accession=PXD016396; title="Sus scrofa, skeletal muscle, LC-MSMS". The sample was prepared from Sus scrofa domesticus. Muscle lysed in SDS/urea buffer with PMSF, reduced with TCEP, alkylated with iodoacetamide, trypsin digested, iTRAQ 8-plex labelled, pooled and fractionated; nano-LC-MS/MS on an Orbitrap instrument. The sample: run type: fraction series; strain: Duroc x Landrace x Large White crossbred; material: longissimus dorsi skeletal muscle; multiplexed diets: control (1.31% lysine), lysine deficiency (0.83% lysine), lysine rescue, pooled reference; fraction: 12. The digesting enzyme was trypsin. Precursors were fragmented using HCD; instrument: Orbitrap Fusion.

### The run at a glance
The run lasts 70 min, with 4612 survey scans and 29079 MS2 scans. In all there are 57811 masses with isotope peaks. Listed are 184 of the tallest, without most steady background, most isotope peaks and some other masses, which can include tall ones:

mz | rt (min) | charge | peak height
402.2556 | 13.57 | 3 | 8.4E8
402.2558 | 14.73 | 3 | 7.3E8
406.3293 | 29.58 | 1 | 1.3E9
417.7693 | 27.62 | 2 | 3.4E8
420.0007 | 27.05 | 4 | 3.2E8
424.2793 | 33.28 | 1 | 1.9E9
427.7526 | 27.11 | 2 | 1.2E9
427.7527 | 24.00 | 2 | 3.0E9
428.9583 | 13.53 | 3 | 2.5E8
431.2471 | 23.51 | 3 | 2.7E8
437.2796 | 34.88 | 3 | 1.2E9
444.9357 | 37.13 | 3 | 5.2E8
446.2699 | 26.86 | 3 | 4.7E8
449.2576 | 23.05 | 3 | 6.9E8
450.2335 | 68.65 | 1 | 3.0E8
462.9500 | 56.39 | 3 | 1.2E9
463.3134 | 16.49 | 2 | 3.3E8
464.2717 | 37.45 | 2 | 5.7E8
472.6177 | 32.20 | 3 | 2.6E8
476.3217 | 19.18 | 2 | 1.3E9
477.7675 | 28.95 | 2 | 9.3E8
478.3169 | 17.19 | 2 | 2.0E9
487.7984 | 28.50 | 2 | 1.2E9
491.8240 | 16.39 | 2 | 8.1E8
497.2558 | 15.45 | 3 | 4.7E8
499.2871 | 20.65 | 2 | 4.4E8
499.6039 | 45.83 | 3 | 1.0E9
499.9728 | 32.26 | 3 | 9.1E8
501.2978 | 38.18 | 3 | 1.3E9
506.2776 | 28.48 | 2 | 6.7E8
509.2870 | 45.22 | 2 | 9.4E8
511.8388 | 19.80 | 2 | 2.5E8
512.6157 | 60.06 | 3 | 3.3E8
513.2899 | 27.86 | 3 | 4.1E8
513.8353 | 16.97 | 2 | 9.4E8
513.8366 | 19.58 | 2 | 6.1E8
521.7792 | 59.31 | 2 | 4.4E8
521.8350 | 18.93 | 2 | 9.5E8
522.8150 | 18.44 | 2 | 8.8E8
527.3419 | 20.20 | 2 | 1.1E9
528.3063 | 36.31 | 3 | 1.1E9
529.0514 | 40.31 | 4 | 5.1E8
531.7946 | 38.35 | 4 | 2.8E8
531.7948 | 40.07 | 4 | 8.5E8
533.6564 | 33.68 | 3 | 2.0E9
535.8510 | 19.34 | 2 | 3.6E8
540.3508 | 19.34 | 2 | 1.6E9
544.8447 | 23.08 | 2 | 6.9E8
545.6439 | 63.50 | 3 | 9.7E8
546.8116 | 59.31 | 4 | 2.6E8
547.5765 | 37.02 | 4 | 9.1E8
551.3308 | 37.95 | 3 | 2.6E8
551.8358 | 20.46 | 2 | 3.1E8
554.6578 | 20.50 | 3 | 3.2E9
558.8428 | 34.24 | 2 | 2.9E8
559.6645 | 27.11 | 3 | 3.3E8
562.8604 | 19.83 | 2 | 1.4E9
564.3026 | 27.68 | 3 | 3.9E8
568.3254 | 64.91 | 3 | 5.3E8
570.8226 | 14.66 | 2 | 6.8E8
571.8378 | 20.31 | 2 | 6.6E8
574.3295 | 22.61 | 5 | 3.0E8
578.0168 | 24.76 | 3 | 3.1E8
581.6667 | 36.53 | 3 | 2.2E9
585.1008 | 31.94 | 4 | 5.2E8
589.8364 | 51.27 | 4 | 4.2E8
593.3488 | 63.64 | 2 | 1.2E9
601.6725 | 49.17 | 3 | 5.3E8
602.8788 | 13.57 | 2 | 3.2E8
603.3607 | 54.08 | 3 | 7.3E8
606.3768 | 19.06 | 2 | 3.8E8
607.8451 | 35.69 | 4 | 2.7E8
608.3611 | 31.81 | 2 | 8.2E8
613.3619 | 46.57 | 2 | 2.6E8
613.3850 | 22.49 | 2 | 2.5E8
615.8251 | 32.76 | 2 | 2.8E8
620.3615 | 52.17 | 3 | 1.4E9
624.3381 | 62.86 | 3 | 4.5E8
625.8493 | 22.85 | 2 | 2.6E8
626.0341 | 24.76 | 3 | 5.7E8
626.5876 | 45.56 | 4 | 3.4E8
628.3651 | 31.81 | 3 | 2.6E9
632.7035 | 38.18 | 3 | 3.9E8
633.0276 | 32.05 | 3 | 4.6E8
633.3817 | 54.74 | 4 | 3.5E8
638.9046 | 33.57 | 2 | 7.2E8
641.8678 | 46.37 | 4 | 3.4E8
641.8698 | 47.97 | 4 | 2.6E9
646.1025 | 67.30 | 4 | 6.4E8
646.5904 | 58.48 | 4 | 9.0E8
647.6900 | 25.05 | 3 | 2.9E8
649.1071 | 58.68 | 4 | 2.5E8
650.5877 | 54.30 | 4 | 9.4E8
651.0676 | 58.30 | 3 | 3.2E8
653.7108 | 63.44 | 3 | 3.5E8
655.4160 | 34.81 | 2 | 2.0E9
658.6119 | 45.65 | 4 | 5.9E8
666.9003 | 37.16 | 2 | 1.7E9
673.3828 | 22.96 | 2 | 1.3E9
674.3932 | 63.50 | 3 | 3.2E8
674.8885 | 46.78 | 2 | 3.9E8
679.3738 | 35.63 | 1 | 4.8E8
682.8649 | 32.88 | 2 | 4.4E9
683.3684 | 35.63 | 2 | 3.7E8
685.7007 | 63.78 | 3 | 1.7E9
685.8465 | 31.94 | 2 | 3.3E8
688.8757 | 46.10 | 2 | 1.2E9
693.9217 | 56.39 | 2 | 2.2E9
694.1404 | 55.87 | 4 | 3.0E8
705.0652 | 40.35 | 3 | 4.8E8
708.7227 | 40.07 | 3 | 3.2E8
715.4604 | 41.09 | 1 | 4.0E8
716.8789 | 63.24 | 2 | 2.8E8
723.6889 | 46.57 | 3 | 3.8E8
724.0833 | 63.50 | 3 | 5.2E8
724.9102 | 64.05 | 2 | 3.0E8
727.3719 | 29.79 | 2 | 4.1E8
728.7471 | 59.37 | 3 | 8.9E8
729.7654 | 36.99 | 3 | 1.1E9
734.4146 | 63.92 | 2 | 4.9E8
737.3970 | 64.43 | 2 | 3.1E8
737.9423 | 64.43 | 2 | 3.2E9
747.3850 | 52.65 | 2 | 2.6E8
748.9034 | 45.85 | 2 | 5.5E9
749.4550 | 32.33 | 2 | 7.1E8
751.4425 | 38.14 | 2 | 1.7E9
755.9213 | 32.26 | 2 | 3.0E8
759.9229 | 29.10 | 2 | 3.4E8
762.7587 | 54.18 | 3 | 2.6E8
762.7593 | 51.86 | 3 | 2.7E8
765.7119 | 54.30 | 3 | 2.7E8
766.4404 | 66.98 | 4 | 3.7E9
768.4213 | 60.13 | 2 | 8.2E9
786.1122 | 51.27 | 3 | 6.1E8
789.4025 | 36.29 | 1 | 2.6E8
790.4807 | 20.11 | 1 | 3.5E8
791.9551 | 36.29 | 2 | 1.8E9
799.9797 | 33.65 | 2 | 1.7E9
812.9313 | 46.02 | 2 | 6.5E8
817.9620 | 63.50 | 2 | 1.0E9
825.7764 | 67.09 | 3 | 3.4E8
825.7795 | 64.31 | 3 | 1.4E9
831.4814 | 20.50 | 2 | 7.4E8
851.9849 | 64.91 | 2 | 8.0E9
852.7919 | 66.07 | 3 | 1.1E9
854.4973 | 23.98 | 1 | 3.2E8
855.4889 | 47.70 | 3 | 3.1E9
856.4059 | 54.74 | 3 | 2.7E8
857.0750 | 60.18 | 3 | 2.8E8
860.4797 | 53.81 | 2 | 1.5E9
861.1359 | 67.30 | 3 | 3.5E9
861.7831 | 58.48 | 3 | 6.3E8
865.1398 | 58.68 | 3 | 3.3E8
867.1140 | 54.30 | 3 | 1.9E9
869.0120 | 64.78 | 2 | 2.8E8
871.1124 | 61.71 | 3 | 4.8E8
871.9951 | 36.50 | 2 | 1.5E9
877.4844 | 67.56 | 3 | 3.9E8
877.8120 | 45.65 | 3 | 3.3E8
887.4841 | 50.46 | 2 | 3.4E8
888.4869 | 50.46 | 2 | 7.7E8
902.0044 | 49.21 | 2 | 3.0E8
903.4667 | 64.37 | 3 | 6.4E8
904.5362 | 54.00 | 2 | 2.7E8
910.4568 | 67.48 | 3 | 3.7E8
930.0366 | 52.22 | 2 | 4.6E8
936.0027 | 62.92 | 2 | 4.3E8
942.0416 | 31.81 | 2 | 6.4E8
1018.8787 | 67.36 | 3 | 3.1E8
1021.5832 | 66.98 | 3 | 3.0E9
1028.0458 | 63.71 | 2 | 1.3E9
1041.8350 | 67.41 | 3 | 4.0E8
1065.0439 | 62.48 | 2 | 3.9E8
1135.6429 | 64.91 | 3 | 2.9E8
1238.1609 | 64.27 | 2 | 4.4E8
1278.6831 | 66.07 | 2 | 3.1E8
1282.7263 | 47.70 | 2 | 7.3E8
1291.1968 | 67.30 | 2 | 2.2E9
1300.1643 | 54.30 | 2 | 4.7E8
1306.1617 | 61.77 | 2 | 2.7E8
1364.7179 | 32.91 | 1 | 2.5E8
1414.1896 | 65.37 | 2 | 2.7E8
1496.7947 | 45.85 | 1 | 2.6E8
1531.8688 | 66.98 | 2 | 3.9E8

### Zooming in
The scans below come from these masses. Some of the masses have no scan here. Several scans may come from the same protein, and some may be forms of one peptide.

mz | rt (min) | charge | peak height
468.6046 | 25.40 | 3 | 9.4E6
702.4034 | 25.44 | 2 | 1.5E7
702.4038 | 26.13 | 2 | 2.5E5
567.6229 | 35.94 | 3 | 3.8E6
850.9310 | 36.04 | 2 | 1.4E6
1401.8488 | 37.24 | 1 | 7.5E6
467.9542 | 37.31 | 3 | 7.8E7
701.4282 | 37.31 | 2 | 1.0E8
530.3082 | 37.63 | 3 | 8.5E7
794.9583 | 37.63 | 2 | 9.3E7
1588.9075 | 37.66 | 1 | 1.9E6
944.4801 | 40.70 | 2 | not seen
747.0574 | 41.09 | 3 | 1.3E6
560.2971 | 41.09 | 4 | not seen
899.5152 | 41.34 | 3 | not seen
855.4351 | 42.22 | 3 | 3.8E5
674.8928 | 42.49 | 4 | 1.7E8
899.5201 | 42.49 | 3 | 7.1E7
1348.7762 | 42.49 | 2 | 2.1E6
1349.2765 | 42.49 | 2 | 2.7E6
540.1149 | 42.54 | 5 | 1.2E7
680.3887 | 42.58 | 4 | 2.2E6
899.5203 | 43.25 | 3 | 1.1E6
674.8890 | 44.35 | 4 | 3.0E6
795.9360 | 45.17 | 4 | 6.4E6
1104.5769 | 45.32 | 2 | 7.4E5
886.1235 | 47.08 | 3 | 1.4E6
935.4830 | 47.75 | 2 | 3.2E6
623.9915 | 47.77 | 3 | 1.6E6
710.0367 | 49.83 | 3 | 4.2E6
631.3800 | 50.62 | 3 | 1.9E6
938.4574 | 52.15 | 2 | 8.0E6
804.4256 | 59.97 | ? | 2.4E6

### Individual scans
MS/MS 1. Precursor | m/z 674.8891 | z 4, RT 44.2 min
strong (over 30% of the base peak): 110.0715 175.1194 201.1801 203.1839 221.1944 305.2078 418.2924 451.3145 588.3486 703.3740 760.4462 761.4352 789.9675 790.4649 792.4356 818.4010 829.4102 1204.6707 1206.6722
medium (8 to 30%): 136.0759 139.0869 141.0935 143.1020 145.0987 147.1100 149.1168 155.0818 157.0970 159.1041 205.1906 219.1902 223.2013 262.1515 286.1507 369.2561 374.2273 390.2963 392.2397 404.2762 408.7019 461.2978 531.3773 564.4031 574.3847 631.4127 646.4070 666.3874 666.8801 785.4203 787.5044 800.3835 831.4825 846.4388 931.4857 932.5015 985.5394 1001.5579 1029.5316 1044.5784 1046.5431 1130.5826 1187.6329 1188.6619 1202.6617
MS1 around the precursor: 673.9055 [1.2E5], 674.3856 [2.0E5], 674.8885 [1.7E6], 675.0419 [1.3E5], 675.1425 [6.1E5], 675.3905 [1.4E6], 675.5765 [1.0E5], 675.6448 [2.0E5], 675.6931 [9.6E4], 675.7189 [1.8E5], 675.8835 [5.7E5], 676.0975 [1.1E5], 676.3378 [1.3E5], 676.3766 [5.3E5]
Assignment: [iTRAQ8plex]-VGLGEATSVPGTVK[iTRAQ8plex]PEDK[iTRAQ8plex]
How sure: 99%
Also possible: -
Marked peaks:
- y1, 451.3145
- y4, 792.4356
- y9 2+, 789.9675
- b1, 404.2762
- b2, 461.2978
- b3, 574.3847
- b4, 631.4127
- b5, 760.4462
- b6, 831.4825
- b8-H2O, 1001.5579
- y9 2+ 13C, 790.4649

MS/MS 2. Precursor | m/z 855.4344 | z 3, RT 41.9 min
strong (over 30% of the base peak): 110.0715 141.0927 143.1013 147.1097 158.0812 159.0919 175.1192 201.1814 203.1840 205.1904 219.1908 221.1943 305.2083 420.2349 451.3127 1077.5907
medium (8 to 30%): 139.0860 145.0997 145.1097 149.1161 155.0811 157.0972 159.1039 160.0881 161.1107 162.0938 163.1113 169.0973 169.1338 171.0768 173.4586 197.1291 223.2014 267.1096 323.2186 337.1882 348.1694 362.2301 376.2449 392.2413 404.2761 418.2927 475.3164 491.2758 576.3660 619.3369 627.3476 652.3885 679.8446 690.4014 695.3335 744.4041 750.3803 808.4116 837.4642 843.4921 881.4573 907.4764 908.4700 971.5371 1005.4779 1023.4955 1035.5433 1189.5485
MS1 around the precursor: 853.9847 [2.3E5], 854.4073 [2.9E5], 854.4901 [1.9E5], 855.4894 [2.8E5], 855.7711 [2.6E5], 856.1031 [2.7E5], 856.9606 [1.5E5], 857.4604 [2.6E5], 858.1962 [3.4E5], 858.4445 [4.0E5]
Assignment: [iTRAQ8plex]-DQM[Oxidation]LVQWHEPVNDGGSK[iTRAQ8plex]
How sure: 99%
Also possible: -
Marked peaks:
- y1, 451.3127
- y4, 652.3885
- y6, 881.4573
- y8, 1077.5907
- b1, 420.2349
- b3, 695.3335
- b4, 808.4116
- b5, 907.4764
- b6, 1035.5433
- b8 2+, 679.8446
- y5-NH3, 750.3803
- b6-CH4SO, 971.5371
- b15-NH3 2+, 1005.4779
- a1, 392.2413
- imm(H), 110.0715
- imm(W), 159.0919
- cleaved tag, 305.2083

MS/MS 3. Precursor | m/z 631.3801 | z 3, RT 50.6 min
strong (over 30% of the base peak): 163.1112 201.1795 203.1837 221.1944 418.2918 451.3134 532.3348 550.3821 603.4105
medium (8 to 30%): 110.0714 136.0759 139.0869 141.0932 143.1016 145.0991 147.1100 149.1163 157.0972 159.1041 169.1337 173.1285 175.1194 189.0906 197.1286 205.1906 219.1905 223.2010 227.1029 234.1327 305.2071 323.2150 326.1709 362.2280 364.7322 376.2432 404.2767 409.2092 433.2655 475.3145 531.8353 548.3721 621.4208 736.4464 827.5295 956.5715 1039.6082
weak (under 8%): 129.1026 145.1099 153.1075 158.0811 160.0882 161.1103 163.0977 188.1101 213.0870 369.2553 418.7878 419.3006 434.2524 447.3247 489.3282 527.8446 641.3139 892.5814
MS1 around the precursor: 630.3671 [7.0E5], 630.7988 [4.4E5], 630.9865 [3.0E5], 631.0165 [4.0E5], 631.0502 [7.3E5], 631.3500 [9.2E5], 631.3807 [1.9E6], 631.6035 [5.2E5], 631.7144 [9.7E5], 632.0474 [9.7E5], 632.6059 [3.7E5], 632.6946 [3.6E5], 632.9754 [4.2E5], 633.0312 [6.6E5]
Assignment: [iTRAQ8plex]-GIGVPVETVDAVK[iTRAQ8plex]
How sure: 99%
Also possible: -
Marked peaks:
- y1, 451.3134
- y2, 550.3821
- y3, 621.4208
- y4, 736.4464
- b1, 362.2280
- b2, 475.3145
- b3, 532.3348
- b6, 827.5295
- b7, 956.5715
- y3-H2O, 603.4105
- b8-H2O, 1039.6082
- a2, 447.3247
- PVE internal, 326.1709
- PVETVD internal, 641.3139

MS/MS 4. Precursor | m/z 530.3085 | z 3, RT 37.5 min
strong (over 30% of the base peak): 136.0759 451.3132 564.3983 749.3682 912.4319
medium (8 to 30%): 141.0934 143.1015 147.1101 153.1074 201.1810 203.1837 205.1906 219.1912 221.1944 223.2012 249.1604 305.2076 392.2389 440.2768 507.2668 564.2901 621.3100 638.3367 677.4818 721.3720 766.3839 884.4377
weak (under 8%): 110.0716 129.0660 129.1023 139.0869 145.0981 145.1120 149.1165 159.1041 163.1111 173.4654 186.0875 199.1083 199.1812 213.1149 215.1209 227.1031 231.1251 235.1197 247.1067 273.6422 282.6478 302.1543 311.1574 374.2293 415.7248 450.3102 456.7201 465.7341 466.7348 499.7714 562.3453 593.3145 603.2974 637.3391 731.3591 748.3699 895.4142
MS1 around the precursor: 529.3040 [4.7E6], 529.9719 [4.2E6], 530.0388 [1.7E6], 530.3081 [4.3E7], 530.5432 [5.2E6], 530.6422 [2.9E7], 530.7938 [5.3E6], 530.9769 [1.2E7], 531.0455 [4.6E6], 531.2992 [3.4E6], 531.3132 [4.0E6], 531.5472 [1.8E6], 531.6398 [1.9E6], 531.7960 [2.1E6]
Assignment: [iTRAQ8plex]-SDGGQYILK[iTRAQ8plex]
How sure: 99%
Also possible: -
Marked peaks:
- y1, 451.3132
- y2, 564.3983
- y3, 677.4818
- b1, 392.2389
- b2, 507.2668
- b3, 564.2901
- b4, 621.3100
- b5, 749.3682
- b6, 912.4319
- b4-H2O, 603.2974
- b5-H2O, 731.3591
- a4, 593.3145
- a5, 721.3720
- a6, 884.4377
- GQ internal, 186.0875
- imm(Y), 136.0759

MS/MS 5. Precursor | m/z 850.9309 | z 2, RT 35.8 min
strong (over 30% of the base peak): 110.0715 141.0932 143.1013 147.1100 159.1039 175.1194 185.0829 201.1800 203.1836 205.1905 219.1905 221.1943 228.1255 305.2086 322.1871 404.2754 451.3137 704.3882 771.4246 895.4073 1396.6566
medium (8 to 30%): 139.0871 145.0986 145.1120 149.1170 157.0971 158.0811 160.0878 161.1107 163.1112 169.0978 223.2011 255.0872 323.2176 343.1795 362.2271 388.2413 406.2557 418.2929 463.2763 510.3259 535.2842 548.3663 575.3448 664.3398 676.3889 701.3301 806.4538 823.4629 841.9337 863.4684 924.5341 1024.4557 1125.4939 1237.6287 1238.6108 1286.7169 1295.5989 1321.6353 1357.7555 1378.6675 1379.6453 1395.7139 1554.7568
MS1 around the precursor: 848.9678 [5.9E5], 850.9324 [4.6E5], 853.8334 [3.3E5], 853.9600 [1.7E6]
Assignment: [iTRAQ8plex]-TGLTEGHSYEFR
How sure: 99%
Also possible: -
Marked peaks:
- y1, 175.1194
- y2, 322.1871
- y5, 701.3301
- y7, 895.4073
- y8, 1024.4557
- y9, 1125.4939
- y11, 1295.5989
- b1, 406.2557
- b2, 463.2763
- b5, 806.4538
- b6, 863.4684
- b8-H2O 2+, 535.2842
- a3, 548.3663
- prec-H2O 2+, 841.9337
- imm(H), 110.0715

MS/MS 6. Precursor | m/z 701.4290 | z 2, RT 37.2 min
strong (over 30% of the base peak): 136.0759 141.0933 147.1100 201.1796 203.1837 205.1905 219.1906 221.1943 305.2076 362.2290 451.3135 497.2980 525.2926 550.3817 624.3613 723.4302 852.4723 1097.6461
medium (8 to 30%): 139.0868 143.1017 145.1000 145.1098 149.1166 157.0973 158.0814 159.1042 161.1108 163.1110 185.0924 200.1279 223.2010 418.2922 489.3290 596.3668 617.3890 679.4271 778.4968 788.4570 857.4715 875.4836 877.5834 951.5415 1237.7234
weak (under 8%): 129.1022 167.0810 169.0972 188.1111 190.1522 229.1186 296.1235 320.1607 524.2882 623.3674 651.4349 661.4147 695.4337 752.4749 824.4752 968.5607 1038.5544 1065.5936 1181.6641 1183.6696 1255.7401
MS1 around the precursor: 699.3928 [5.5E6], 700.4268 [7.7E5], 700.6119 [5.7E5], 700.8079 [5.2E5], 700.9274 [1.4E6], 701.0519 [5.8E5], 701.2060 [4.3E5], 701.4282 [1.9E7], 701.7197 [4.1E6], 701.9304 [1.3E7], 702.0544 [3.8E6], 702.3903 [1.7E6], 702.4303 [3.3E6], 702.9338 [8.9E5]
Assignment: [iTRAQ8plex]-GYVVEVK[iTRAQ8plex]
How sure: 99%
Also possible: -
Marked peaks:
- y1, 451.3135
- y2, 550.3817
- y3, 679.4271
- y4, 778.4968
- b1, 362.2290
- b2, 525.2926
- b3, 624.3613
- b4, 723.4302
- b5, 852.4723
- b6, 951.5415
- y3-H2O, 661.4147
- a2, 497.2980
- a3, 596.3668
- a4, 695.4337
- a5, 824.4752
- VE internal, 229.1186
- imm(Y), 136.0759

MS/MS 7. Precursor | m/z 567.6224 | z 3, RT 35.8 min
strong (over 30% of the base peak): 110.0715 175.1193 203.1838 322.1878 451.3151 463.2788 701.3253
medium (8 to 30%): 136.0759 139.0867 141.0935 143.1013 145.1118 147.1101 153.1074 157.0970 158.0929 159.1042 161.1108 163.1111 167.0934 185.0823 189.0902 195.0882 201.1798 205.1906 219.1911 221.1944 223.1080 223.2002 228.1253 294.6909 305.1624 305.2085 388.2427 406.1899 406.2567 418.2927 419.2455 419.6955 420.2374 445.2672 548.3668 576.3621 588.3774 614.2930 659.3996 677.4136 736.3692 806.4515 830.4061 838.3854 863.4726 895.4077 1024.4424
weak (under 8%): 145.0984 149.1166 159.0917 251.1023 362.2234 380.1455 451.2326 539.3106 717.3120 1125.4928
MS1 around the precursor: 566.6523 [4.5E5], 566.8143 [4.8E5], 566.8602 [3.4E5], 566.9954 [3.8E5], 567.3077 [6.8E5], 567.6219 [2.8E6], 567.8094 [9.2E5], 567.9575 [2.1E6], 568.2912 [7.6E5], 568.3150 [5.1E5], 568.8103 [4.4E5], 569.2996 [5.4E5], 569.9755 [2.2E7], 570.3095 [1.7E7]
Same neutral mass as scan 5, at another charge and at about the same time. The peaks in common include that scan's b5, b6, y1, y2, y5, y7, y8 and y9.
Assignment: [iTRAQ8plex]-TGLTEGHSYEFR
How sure: 99%
Also possible: -
Marked peaks:
- y1, 175.1193
- y2, 322.1878
- y3, 451.2326
- y4, 614.2930
- y5, 701.3253
- y6, 838.3854
- y6 2+, 419.6955
- y7, 895.4077
- y8, 1024.4424
- y9, 1125.4928
- b1, 406.2567
- b2, 463.2788
- b3, 576.3621
- b4, 677.4136
- b5, 806.4515
- b6, 863.4726
- y1-NH3, 158.0929
- y2-NH3, 305.1624
- b2-H2O, 445.2672
- b4-H2O, 659.3996
- a3, 548.3668
- GH-CO internal, 167.0934
- GH internal, 195.0882
- SY-CO internal, 223.1080
- SY internal, 251.1023
- SYE internal, 380.1455
- imm(H), 110.0715
- imm(Y), 136.0759

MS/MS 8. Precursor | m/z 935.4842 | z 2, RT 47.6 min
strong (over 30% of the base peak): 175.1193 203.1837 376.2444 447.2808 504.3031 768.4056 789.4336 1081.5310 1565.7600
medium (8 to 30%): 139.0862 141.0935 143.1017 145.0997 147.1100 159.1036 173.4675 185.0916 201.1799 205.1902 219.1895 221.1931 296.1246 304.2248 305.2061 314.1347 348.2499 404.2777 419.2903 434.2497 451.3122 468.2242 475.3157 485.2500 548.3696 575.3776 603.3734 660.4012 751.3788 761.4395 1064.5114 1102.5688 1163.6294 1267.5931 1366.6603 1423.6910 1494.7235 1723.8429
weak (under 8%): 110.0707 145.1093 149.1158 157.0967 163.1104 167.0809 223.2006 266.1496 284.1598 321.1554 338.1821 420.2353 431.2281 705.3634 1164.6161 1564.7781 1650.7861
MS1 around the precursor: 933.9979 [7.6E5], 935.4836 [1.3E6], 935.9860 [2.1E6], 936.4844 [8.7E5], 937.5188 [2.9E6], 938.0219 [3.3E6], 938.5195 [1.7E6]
Assignment: [iTRAQ8plex]-AAGVGEPSEPSVFYR
How sure: 99%
Also possible: -
Marked peaks:
- y1, 175.1193
- y2, 338.1821
- y3, 485.2500
- y6, 768.4056
- y9, 1081.5310
- y11, 1267.5931
- y12, 1366.6603
- y13, 1423.6910
- y14, 1494.7235
- b1, 376.2444
- b2, 447.2808
- b3, 504.3031
- b4, 603.3734
- b5, 660.4012
- b6, 789.4336
- b9, 1102.5688
- y2-NH3, 321.1554
- y3-NH3, 468.2242
- y6-NH3, 751.3788
- y9-NH3, 1064.5114
- a1, 348.2499
- a2, 419.2903
- a4, 575.3776
- GV internal, 157.0967
- PS-H2O internal, 167.0809
- PS internal, 185.0916
- PSV-H2O internal, 266.1496
- PSV internal, 284.1598
- EPS-H2O internal, 296.1246
- EPS internal, 314.1347
- PSVF internal, 431.2281

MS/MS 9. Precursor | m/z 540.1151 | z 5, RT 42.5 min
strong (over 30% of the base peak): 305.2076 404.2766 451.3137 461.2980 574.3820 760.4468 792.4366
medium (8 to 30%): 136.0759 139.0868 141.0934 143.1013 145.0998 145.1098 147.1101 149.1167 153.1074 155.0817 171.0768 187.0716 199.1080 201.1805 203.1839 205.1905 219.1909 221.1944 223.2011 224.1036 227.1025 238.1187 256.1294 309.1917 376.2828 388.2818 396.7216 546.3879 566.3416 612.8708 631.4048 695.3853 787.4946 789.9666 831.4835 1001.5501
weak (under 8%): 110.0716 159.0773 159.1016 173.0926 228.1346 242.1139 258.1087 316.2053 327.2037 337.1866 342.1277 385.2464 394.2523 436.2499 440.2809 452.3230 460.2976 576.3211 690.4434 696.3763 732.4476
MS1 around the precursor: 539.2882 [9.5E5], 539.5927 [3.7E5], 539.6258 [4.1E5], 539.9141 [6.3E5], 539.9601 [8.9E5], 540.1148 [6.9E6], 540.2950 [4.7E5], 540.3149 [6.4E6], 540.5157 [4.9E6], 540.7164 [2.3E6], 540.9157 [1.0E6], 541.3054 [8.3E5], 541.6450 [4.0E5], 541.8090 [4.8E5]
Same neutral mass as scan 1, at another charge, but 2 min earlier. The peaks in common include that scan's b2, b3, b4, b5, b6, y1, y4 and y9 2+.
Assignment: [iTRAQ8plex]-VGLGEATSVPGTVK[iTRAQ8plex]PEDK[iTRAQ8plex]
How sure: 99%
Also possible: -
Marked peaks:
- y1, 451.3137
- y2, 566.3416
- y3, 695.3853
- y4, 792.4366
- y4 2+, 396.7216
- y5 2+, 612.8708
- y9 2+, 789.9666
- b1, 404.2766
- b2, 461.2980
- b3, 574.3820
- b4, 631.4048
- b5, 760.4468
- b6, 831.4835
- b8-H2O, 1001.5501
- a1, 376.2828
- a3, 546.3879
- a5, 732.4476
- PG internal, 155.0817
- GT internal, 159.0773
- AT internal, 173.0926
- GE internal, 187.0716
- PE-CO internal, 199.1080
- PE internal, 227.1025
- GLG internal, 228.1346
- PGT-H2O internal, 238.1187
- PGT internal, 256.1294
- GEA internal, 258.1087
- PED internal, 342.1277
- GTVK[iTRAQ8plex] internal, 690.4434
- PGTVK[iTRAQ8plex] internal, 787.4946

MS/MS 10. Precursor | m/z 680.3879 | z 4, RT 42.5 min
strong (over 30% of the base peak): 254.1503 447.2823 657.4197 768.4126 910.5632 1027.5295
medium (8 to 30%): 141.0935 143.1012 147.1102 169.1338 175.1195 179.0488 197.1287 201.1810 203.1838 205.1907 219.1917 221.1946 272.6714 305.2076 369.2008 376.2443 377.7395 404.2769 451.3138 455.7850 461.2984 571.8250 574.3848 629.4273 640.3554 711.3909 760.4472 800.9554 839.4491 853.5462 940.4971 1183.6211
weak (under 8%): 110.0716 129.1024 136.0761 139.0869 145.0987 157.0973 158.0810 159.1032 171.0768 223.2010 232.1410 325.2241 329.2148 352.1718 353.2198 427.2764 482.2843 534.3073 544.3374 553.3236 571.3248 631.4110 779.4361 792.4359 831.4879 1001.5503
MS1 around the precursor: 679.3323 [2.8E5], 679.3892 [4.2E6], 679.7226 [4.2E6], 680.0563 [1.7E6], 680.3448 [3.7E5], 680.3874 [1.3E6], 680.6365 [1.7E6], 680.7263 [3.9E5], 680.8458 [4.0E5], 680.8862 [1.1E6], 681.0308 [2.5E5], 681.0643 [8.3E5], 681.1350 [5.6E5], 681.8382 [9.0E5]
Assignment: [iTRAQ8plex]-VGLGEATSVPGTVK[iTRAQ8plex]PEDK[iTRAQ8plex] + a sodium ion in place of a proton (+21.982 Da) (site open)
How sure: 40%
Also possible: none of these - 60%
Marked peaks:
- y1, 451.3138
- y9 2+, 800.9554
- y9 3+, 534.3073
- b1, 404.2769
- b2, 461.2984
- b3, 574.3848
- b4, 631.4110
- b5, 760.4472
- b6, 831.4879
- y9-NH3 2+, 792.4359
- b8-H2O, 1001.5503

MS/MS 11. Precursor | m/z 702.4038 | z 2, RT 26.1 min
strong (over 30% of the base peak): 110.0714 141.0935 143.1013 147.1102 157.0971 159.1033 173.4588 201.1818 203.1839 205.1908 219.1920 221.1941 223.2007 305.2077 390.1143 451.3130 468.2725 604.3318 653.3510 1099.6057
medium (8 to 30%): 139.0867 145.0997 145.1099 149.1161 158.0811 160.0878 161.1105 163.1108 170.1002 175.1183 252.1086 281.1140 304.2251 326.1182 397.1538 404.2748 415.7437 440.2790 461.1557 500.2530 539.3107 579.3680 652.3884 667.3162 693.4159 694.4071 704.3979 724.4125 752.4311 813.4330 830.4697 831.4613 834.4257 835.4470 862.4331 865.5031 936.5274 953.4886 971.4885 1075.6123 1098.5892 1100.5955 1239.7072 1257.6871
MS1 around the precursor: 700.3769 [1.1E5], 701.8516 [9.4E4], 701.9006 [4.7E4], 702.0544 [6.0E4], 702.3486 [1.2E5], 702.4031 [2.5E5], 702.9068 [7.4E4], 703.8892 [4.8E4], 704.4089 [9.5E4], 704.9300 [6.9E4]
Assignment: [iTRAQ8plex]-YANVSNK[iTRAQ8plex]
How sure: 95%
Also possible: -
Marked peaks:
- y1, 451.3130
- y3, 652.3884
- y5, 865.5031
- y6, 936.5274
- b1, 468.2725
- b2, 539.3107
- b3, 653.3510
- b4, 752.4311
- b6, 953.4886
- a1, 440.2790
- prec-H2O 2+, 693.4159
- cleaved tag, 305.2077

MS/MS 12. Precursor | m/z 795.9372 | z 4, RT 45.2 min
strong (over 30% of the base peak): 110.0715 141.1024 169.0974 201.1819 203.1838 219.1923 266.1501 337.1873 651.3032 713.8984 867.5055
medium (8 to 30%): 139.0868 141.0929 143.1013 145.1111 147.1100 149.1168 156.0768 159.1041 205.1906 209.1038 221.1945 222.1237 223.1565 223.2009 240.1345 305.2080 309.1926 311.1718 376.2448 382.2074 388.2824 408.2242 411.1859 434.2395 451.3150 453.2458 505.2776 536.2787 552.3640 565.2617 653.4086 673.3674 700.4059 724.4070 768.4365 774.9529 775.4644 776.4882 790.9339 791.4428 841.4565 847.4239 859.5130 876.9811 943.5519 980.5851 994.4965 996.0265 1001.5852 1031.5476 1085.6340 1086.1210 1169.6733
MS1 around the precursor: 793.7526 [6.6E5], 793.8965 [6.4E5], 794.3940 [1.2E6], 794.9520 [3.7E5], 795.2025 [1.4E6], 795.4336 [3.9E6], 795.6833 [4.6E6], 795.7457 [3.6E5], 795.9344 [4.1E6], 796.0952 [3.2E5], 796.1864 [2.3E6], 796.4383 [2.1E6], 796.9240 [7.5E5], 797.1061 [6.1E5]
Assignment: [iTRAQ8plex]-AC[Carbamidomethyl]DPVFK[iTRAQ8plex]PGPPTN[Deamidated]AHIVDTTK[iTRAQ8plex] picked at isotope +2
How sure: 90%
Also possible: -
Marked peaks:
- y1, 451.3150
- y2, 552.3640
- y3, 653.4086
- y4, 768.4365
- y5, 867.5055
- y6, 980.5851
- y14 2+, 876.9811
- b1, 376.2448
- b2, 536.2787
- b3, 651.3032
- b5, 847.4239
- b6, 994.4965
- b7 2+, 713.8984
- b9 2+, 790.9339
- b13 2+, 996.0265
- b14 2+, 1031.5476
- PPTN[Deamidated] internal, 411.1859
- PGPPTN[Deamidated] internal, 565.2617
- PVFK[iTRAQ8plex] internal, 776.4882
- imm(H), 110.0715
- b9 2+ 13C, 791.4428

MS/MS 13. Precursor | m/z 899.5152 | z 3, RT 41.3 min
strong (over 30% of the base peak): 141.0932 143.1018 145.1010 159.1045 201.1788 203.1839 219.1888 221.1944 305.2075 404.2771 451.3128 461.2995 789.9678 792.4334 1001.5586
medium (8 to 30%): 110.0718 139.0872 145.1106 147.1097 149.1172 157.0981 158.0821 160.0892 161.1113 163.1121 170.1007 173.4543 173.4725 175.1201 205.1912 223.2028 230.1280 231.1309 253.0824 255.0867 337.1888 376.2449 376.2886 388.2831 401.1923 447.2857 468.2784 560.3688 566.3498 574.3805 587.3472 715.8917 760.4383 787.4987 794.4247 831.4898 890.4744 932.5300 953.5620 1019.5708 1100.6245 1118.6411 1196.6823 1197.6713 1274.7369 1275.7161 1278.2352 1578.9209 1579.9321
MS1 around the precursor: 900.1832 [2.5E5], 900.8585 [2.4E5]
Same neutral mass as scan 1, in a different charge state, but 3 min earlier. Shared peaks include scan 1's b1, b2, b3, b5, b6, y1, y4 and y9 2+.
Assignment: [iTRAQ8plex]-VGLGEATSVPGTVK[iTRAQ8plex]PEDK[iTRAQ8plex]
How sure: 99%
Also possible: -
Marked peaks:
- y1, 451.3128
- y2, 566.3498
- y4, 792.4334
- y9, 1578.9209
- y9 2+, 789.9678
- b1, 404.2771
- b2, 461.2995
- b3, 574.3805
- b5, 760.4383
- b6, 831.4898
- b7, 932.5300
- b8, 1019.5708
- b9, 1118.6411
- b8-H2O, 1001.5586
- b9-H2O, 1100.6245
- b10-H2O, 1197.6713
- a1, 376.2886
- y9 13C, 1579.9321

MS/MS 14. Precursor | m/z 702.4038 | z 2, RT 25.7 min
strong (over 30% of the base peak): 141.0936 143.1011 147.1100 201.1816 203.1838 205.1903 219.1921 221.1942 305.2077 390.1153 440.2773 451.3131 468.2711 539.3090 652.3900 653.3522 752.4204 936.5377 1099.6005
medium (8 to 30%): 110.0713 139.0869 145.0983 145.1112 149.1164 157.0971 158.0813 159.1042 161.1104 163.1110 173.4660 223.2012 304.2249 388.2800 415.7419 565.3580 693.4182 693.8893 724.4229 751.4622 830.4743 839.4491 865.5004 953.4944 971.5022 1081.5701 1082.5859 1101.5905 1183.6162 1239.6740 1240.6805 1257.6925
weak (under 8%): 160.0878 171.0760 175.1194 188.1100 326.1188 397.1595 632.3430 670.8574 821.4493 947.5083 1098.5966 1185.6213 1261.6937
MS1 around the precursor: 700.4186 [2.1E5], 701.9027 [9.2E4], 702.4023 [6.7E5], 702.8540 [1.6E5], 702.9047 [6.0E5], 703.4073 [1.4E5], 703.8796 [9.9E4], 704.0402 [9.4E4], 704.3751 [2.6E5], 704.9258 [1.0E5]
The same precursor as scan 11 and at about the same time. Shared peaks include scan 11's b2, b3, b4, b6, y1, y3, y5 and y6.
Assignment: [iTRAQ8plex]-YANVSNK[iTRAQ8plex]
How sure: 99%
Also possible: -
Marked peaks:
- y1, 451.3131
- y2, 565.3580
- y3, 652.3900
- y4, 751.4622
- y5, 865.5004
- y6, 936.5377
- b1, 468.2711
- b2, 539.3090
- b3, 653.3522
- b4, 752.4204
- b5, 839.4491
- b6, 953.4944
- b5-H2O, 821.4493
- a1, 440.2773
- a4, 724.4229
- prec-NH3 2+, 693.8893

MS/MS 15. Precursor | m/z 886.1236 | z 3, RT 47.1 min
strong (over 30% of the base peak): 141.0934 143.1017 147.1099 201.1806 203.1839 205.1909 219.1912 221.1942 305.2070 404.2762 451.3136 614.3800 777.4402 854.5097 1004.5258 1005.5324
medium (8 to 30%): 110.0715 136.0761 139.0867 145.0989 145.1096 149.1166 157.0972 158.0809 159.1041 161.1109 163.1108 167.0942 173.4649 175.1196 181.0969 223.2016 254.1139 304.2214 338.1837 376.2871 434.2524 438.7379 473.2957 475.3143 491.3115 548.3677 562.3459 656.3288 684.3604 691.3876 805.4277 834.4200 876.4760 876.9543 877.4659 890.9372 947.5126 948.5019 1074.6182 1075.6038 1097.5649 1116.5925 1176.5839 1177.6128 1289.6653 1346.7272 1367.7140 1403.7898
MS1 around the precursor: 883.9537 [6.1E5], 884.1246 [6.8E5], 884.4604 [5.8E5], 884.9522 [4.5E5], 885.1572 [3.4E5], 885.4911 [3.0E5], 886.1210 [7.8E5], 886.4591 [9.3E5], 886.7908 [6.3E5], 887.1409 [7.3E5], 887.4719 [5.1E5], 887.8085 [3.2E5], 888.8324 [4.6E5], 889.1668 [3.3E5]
Assignment: unidentified

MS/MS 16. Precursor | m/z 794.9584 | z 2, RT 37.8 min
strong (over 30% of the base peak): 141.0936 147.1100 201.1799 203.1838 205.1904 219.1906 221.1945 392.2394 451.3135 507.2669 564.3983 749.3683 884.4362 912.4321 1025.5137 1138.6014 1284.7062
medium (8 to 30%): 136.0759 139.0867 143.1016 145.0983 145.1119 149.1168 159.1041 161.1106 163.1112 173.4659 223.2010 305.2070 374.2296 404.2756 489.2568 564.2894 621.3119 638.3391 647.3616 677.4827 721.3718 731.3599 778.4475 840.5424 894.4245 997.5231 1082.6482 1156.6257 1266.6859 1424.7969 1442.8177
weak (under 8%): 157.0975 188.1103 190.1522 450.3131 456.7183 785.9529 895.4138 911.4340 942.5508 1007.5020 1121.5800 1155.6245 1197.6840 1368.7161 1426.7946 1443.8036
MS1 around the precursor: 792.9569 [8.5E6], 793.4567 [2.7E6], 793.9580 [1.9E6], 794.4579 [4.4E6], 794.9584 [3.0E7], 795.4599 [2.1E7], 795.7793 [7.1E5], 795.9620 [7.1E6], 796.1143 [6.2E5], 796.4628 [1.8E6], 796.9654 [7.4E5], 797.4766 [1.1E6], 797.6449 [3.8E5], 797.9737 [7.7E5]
The same neutral mass as scan 4, in a different charge state and at about the same time. The peaks in common include that scan's b2, b3, b4, b5, b6, y1, y2 and y3.
Assignment: [iTRAQ8plex]-SDGGQYILK[iTRAQ8plex]
How sure: 99%
Also possible: -
Marked peaks:
- y1, 451.3135
- y2, 564.3983
- y3, 677.4827
- y4, 840.5424
- y7, 1082.6482
- y8, 1197.6840
- b1, 392.2394
- b2, 507.2669
- b3, 564.2894
- b4, 621.3119
- b5, 749.3683
- b6, 912.4321
- b7, 1025.5137
- b8, 1138.6014
- b2-H2O, 489.2568
- b5-H2O, 731.3599
- b6-H2O, 894.4245
- b6-NH3, 895.4138
- b7-H2O, 1007.5020
- b8-NH3, 1121.5800
- a5, 721.3718
- a6, 884.4362
- a7, 997.5231
- prec-H2O 2+, 785.9529
- imm(Y), 136.0759

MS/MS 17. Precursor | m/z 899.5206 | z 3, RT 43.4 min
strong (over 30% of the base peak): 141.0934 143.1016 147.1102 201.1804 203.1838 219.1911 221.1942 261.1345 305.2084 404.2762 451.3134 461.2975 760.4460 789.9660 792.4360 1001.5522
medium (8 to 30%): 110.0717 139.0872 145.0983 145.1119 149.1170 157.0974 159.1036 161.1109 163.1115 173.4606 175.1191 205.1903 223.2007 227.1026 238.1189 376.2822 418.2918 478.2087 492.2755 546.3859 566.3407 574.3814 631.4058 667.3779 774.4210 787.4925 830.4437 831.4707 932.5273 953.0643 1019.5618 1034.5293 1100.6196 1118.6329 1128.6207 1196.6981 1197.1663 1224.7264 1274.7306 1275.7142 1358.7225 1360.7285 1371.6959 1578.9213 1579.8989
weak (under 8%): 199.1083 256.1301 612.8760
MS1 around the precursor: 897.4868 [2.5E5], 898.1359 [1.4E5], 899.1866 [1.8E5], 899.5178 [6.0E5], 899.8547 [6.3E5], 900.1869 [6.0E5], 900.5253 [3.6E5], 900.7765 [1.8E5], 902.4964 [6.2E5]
Same neutral mass as scan 9, in a different charge state. The peaks in common include that scan's b4, b5, b6, y1, y2, y4, y5 2+ and y9 2+.
Assignment: [iTRAQ8plex]-VGLGEATSVPGTVK[iTRAQ8plex]PEDK[iTRAQ8plex]
How sure: 99%
Also possible: -
Marked peaks:
- y1, 451.3134
- y2, 566.3407
- y4, 792.4360
- y5, 1224.7264
- y5 2+, 612.8760
- y9, 1578.9213
- y9 2+, 789.9660
- b1, 404.2762
- b2, 461.2975
- b3, 574.3814
- b4, 631.4058
- b5, 760.4460
- b6, 831.4707
- b7, 932.5273
- b8, 1019.5618
- b9, 1118.6329
- b14 2+, 953.0643
- y4-H2O, 774.4210
- b8-H2O, 1001.5522
- b9-H2O, 1100.6196
- a1, 376.2822
- a3, 546.3859
- PE-CO internal, 199.1083
- PE internal, 227.1026
- PGT-H2O internal, 238.1189
- PGT internal, 256.1301
- PGTVK[iTRAQ8plex] internal, 787.4925
- cleaved tag, 305.2084

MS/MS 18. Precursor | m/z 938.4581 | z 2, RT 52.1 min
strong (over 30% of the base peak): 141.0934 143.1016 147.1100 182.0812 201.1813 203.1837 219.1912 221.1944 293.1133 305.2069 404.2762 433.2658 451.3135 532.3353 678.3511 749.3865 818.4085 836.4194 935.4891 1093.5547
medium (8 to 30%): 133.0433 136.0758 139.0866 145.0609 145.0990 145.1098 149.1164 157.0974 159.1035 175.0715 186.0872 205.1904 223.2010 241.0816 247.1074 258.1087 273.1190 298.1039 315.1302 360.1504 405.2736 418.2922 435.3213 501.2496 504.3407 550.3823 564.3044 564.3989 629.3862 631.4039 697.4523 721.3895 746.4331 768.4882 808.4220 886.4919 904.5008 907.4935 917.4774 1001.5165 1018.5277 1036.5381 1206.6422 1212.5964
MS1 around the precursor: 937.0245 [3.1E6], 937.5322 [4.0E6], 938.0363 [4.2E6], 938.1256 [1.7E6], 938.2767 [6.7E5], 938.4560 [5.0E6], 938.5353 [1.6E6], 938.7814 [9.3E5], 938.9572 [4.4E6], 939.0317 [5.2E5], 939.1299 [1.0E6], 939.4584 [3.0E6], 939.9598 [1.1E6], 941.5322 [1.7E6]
Assignment: [iTRAQ8plex]-VC[Carbamidomethyl]NASVTGLSSGQEY
How sure: 99%
Also possible: -
Marked peaks:
- y1, 182.0812
- b1, 404.2762
- b2, 564.3044
- b3, 678.3511
- b4, 749.3865
- b5, 836.4194
- b6, 935.4891
- b7, 1036.5381
- b8, 1093.5547
- b9, 1206.6422
- y2-H2O, 293.1133
- b5-H2O, 818.4085
- b6-H2O, 917.4774
- b7-H2O, 1018.5277
- a4, 721.3895
- a5, 808.4220
- a6, 907.4935
- NAS internal, 273.1190
- GQE internal, 315.1302
- SSGQ internal, 360.1504
- imm(C(cam)), 133.0433
- imm(Y), 136.0758

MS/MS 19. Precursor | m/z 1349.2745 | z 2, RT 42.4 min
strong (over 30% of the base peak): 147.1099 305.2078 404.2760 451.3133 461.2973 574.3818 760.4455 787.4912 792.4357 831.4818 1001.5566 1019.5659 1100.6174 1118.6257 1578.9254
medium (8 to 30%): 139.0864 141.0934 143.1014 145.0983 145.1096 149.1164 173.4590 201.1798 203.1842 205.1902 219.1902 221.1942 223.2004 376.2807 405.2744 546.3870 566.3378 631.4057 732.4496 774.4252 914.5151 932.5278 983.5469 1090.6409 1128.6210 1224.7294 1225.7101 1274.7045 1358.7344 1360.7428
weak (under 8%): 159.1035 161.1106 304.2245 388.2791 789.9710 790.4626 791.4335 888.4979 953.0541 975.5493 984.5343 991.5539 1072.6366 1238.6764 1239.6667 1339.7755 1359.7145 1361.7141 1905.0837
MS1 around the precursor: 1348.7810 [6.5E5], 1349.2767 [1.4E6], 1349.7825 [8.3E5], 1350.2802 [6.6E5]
Assignment: [iTRAQ8plex]-VGLGEATSVPGTVK[iTRAQ8plex]PEDK[iTRAQ8plex] picked at isotope +1
How sure: 99%
Also possible: -
Marked peaks:
- y1, 451.3133
- y2, 566.3378
- y4, 792.4357
- y5, 1224.7294
- y9, 1578.9254
- y9 2+, 789.9710
- b1, 404.2760
- b2, 461.2973
- b3, 574.3818
- b4, 631.4057
- b5, 760.4455
- b6, 831.4818
- b7, 932.5278
- b8, 1019.5659
- b9, 1118.6257
- b14, 1905.0837
- b14 2+, 953.0541
- y4-H2O, 774.4252
- b7-H2O, 914.5151
- b8-H2O, 1001.5566
- b9-H2O, 1100.6174
- a1, 376.2807
- a3, 546.3870
- a5, 732.4496
- prec-H2O 2+, 1339.7755
- PGTVK[iTRAQ8plex] internal, 787.4912
- cleaved tag, 305.2078

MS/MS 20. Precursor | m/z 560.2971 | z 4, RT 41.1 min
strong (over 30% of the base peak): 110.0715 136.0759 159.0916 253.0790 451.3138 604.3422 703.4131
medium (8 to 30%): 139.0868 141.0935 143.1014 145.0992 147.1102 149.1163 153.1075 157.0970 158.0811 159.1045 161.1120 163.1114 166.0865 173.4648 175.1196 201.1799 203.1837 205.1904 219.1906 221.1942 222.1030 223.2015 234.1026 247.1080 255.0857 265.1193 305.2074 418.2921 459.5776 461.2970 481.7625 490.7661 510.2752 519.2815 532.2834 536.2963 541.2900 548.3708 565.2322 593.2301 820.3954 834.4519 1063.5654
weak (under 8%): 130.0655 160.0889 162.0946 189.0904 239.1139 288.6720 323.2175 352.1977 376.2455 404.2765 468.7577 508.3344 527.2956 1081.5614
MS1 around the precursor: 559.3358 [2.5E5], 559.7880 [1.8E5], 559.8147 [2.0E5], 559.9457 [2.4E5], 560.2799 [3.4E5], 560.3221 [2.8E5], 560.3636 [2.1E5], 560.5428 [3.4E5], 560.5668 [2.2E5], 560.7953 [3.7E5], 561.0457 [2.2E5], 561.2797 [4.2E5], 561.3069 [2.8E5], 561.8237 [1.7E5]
Assignment: [iTRAQ8plex]-RDTTTTTWHMVSATVAR
How sure: 90%
Also possible: -
Marked peaks:
- y1, 175.1196
- y6, 604.3422
- y7, 703.4131
- y8, 834.4519
- b2 2+, 288.6720
- b6 2+, 490.7661
- b7, 1081.5614
- b7 2+, 541.2900
- b6-H2O 2+, 481.7625
- b7-H2O, 1063.5654
- b7-H2O 2+, 532.2834
- imm(H), 110.0715
- imm(W), 159.0916

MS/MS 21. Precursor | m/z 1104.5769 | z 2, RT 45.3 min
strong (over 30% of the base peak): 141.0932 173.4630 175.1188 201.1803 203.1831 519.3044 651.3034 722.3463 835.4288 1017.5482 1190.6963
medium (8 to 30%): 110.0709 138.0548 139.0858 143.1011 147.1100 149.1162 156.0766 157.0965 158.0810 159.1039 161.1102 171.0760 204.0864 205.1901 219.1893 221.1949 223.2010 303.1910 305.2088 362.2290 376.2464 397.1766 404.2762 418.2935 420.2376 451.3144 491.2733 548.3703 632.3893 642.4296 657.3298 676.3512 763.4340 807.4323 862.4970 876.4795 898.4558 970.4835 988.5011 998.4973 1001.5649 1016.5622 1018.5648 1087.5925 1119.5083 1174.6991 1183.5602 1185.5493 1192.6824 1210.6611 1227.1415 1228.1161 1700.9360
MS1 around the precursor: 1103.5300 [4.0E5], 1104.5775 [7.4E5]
Assignment: [iTRAQ8plex]-AC[Carbamidomethyl]DALYPPGPP[Oxidation]SNPK[iTRAQ8plex]
How sure: 60%
Also possible: [iTRAQ8plex]-AC[Carbamidomethyl]DALYPP[Oxidation]GPPSNPK[iTRAQ8plex] - 5%; none of these - 35%
The doubt is over which residue is modified.
Marked peaks for the leading candidate:
- y1, 451.3144
- y2, 548.3703
- y5, 862.4970
- y7, 1016.5622
- y9, 1210.6611
- b1, 376.2464
- b3, 651.3034
- b4, 722.3463
- b5, 835.4288
- b6, 998.4973
- y9-H2O, 1192.6824
- a5, 807.4323
- cleaved tag, 305.2088

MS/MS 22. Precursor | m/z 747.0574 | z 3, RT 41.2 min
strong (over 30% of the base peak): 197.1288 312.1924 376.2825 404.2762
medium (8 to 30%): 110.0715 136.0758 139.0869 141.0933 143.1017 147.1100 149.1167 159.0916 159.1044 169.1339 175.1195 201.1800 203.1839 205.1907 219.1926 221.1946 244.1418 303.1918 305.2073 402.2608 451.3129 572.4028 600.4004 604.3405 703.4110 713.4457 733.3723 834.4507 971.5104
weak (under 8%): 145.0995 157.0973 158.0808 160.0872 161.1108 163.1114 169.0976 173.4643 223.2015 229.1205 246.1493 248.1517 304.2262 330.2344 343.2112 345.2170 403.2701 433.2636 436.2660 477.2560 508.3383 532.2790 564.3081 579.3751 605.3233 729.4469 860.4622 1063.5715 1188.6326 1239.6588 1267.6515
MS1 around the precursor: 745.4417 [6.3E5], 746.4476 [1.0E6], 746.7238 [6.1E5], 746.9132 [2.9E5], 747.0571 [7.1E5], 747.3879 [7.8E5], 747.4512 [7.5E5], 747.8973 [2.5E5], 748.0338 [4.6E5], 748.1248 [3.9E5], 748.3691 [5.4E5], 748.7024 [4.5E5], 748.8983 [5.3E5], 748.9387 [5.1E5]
Assignment: [iTRAQ8plex]-RDTTTTTWHMVSATVAR picked at isotope +1
How sure: 90%
Also possible: -
Marked peaks:
- y1, 175.1195
- y6, 604.3405
- y7, 703.4110
- y8, 834.4507
- y9, 971.5104
- b8, 1267.6515
- y9-H2O 2+, 477.2560
- b7-H2O, 1063.5715
- a8, 1239.6588
- imm(H), 110.0715
- imm(W), 159.0916

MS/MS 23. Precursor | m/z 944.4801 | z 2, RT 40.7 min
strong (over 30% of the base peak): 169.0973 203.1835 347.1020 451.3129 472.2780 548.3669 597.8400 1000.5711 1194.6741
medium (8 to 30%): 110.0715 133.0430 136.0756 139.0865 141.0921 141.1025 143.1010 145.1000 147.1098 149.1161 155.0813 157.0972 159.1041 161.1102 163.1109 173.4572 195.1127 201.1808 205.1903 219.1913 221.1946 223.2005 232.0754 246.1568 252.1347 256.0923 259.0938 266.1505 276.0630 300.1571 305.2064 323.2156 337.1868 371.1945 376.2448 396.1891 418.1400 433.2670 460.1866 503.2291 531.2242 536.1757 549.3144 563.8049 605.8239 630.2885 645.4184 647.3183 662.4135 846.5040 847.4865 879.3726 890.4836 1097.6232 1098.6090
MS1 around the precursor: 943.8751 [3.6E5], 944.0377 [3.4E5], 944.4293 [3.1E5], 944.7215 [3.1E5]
Assignment: AC[Carbamidomethyl]DALYPPGPPSNPK[iTRAQ8plex]
How sure: 99%
Also possible: -
Marked peaks:
- y1, 451.3129
- y2, 548.3669
- y3, 662.4135
- y5, 846.5040
- y7, 1000.5711
- y8, 1097.6232
- y8 2+, 549.3144
- y9, 1194.6741
- y9 2+, 597.8400
- b2, 232.0754
- b3, 347.1020
- b4, 418.1400
- b5, 531.2242
- a5, 503.2291
- PPG internal, 252.1347
- DAL internal, 300.1571
- PPSN internal, 396.1891
- C[Carbamidomethyl]DAL internal, 460.1866
- imm(C(cam)), 133.0430
- imm(Y), 136.0756

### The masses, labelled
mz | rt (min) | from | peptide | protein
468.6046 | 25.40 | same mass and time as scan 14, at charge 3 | [iTRAQ8plex]-YANVSNK[iTRAQ8plex] | Titin (A0A480SN35)
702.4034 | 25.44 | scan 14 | [iTRAQ8plex]-YANVSNK[iTRAQ8plex] | Titin (A0A480SN35)
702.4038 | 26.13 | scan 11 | [iTRAQ8plex]-YANVSNK[iTRAQ8plex] | Titin (A0A480SN35)
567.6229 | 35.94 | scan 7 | [iTRAQ8plex]-TGLTEGHSYEFR | Titin (A0A480SN35)
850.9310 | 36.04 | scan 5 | [iTRAQ8plex]-TGLTEGHSYEFR | Titin (A0A480SN35)
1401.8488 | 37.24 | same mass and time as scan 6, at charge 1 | [iTRAQ8plex]-GYVVEVK[iTRAQ8plex] | Titin (A0A480SN35)
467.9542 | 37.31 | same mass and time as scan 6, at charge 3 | [iTRAQ8plex]-GYVVEVK[iTRAQ8plex] | Titin (A0A480SN35)
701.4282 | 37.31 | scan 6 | [iTRAQ8plex]-GYVVEVK[iTRAQ8plex] | Titin (A0A480SN35)
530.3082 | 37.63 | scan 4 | [iTRAQ8plex]-SDGGQYILK[iTRAQ8plex] | Titin (A0A480SN35)
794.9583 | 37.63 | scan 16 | [iTRAQ8plex]-SDGGQYILK[iTRAQ8plex] | Titin (A0A480SN35)
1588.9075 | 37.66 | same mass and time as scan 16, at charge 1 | [iTRAQ8plex]-SDGGQYILK[iTRAQ8plex] | Titin (A0A480SN35)
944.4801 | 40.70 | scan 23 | AC[Carbamidomethyl]DALYPPGPPSNPK[iTRAQ8plex] | Titin (A0A480SN35)
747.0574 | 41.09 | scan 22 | [iTRAQ8plex]-RDTTTTTWHMVSATVAR picked at isotope +1 | Titin (A0A480SN35)
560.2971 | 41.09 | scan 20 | [iTRAQ8plex]-RDTTTTTWHMVSATVAR | Titin (A0A480SN35)
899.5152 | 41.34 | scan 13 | [iTRAQ8plex]-VGLGEATSVPGTVK[iTRAQ8plex]PEDK[iTRAQ8plex] | Titin (A0A480SN35)
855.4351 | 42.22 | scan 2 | [iTRAQ8plex]-DQM[Oxidation]LVQWHEPVNDGGSK[iTRAQ8plex] | Titin (A0A480SN35)
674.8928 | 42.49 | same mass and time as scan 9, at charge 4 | [iTRAQ8plex]-VGLGEATSVPGTVK[iTRAQ8plex]PEDK[iTRAQ8plex] | Titin (A0A480SN35)
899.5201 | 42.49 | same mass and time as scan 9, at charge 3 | [iTRAQ8plex]-VGLGEATSVPGTVK[iTRAQ8plex]PEDK[iTRAQ8plex] | Titin (A0A480SN35)
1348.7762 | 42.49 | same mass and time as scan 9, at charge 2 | [iTRAQ8plex]-VGLGEATSVPGTVK[iTRAQ8plex]PEDK[iTRAQ8plex] | Titin (A0A480SN35)
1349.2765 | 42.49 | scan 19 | [iTRAQ8plex]-VGLGEATSVPGTVK[iTRAQ8plex]PEDK[iTRAQ8plex] picked at isotope +1 | Titin (A0A480SN35)
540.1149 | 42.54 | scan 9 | [iTRAQ8plex]-VGLGEATSVPGTVK[iTRAQ8plex]PEDK[iTRAQ8plex] | Titin (A0A480SN35)
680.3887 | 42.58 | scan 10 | [iTRAQ8plex]-VGLGEATSVPGTVK[iTRAQ8plex]PEDK[iTRAQ8plex] and a sodium ion in place of a proton (+21.982 Da), position not fixed by the fragments (only a guess) | Titin (A0A480SN35), if the peptide is right
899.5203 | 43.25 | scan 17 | [iTRAQ8plex]-VGLGEATSVPGTVK[iTRAQ8plex]PEDK[iTRAQ8plex] | Titin (A0A480SN35)
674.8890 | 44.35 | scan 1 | [iTRAQ8plex]-VGLGEATSVPGTVK[iTRAQ8plex]PEDK[iTRAQ8plex] | Titin (A0A480SN35)
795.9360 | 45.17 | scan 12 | [iTRAQ8plex]-AC[Carbamidomethyl]DPVFK[iTRAQ8plex]PGPPTN[Deamidated]AHIVDTTK[iTRAQ8plex] picked at isotope +2 | Titin (A0A480SN35)
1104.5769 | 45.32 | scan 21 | [iTRAQ8plex]-AC[Carbamidomethyl]DALYPPGPP[Oxidation]SNPK[iTRAQ8plex] (uncertain) | Titin (A0A480SN35), if the peptide is right
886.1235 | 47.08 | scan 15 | unassigned | -
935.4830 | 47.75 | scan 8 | [iTRAQ8plex]-AAGVGEPSEPSVFYR | Titin (A0A480SN35)
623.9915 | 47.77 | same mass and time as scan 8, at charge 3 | [iTRAQ8plex]-AAGVGEPSEPSVFYR | Titin (A0A480SN35)
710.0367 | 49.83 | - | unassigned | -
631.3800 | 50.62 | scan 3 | [iTRAQ8plex]-GIGVPVETVDAVK[iTRAQ8plex] | Titin (A0A480SN35)
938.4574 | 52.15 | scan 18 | [iTRAQ8plex]-VC[Carbamidomethyl]NASVTGLSSGQEY | Titin (A0A480SN35)
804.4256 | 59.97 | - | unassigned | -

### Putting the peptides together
- Scans 1, 2, 3, 4, 5, 6, 7, 8, 9, 11, 12, 13, 14, 16, 17, 18, 19, 20, 22 and 23: 12 peptides of Titin (A0A480SN35). These scans cover residues 18688-18708, 18776-18793, 18937-18943, 18971-18983, 19042-19056, 19220-19236, 19294-19310, 19549-19557, 19739-19750, 19756-19785 and 19811-19817 of its 28113 residues. Scans 10 and 21 may belong here too.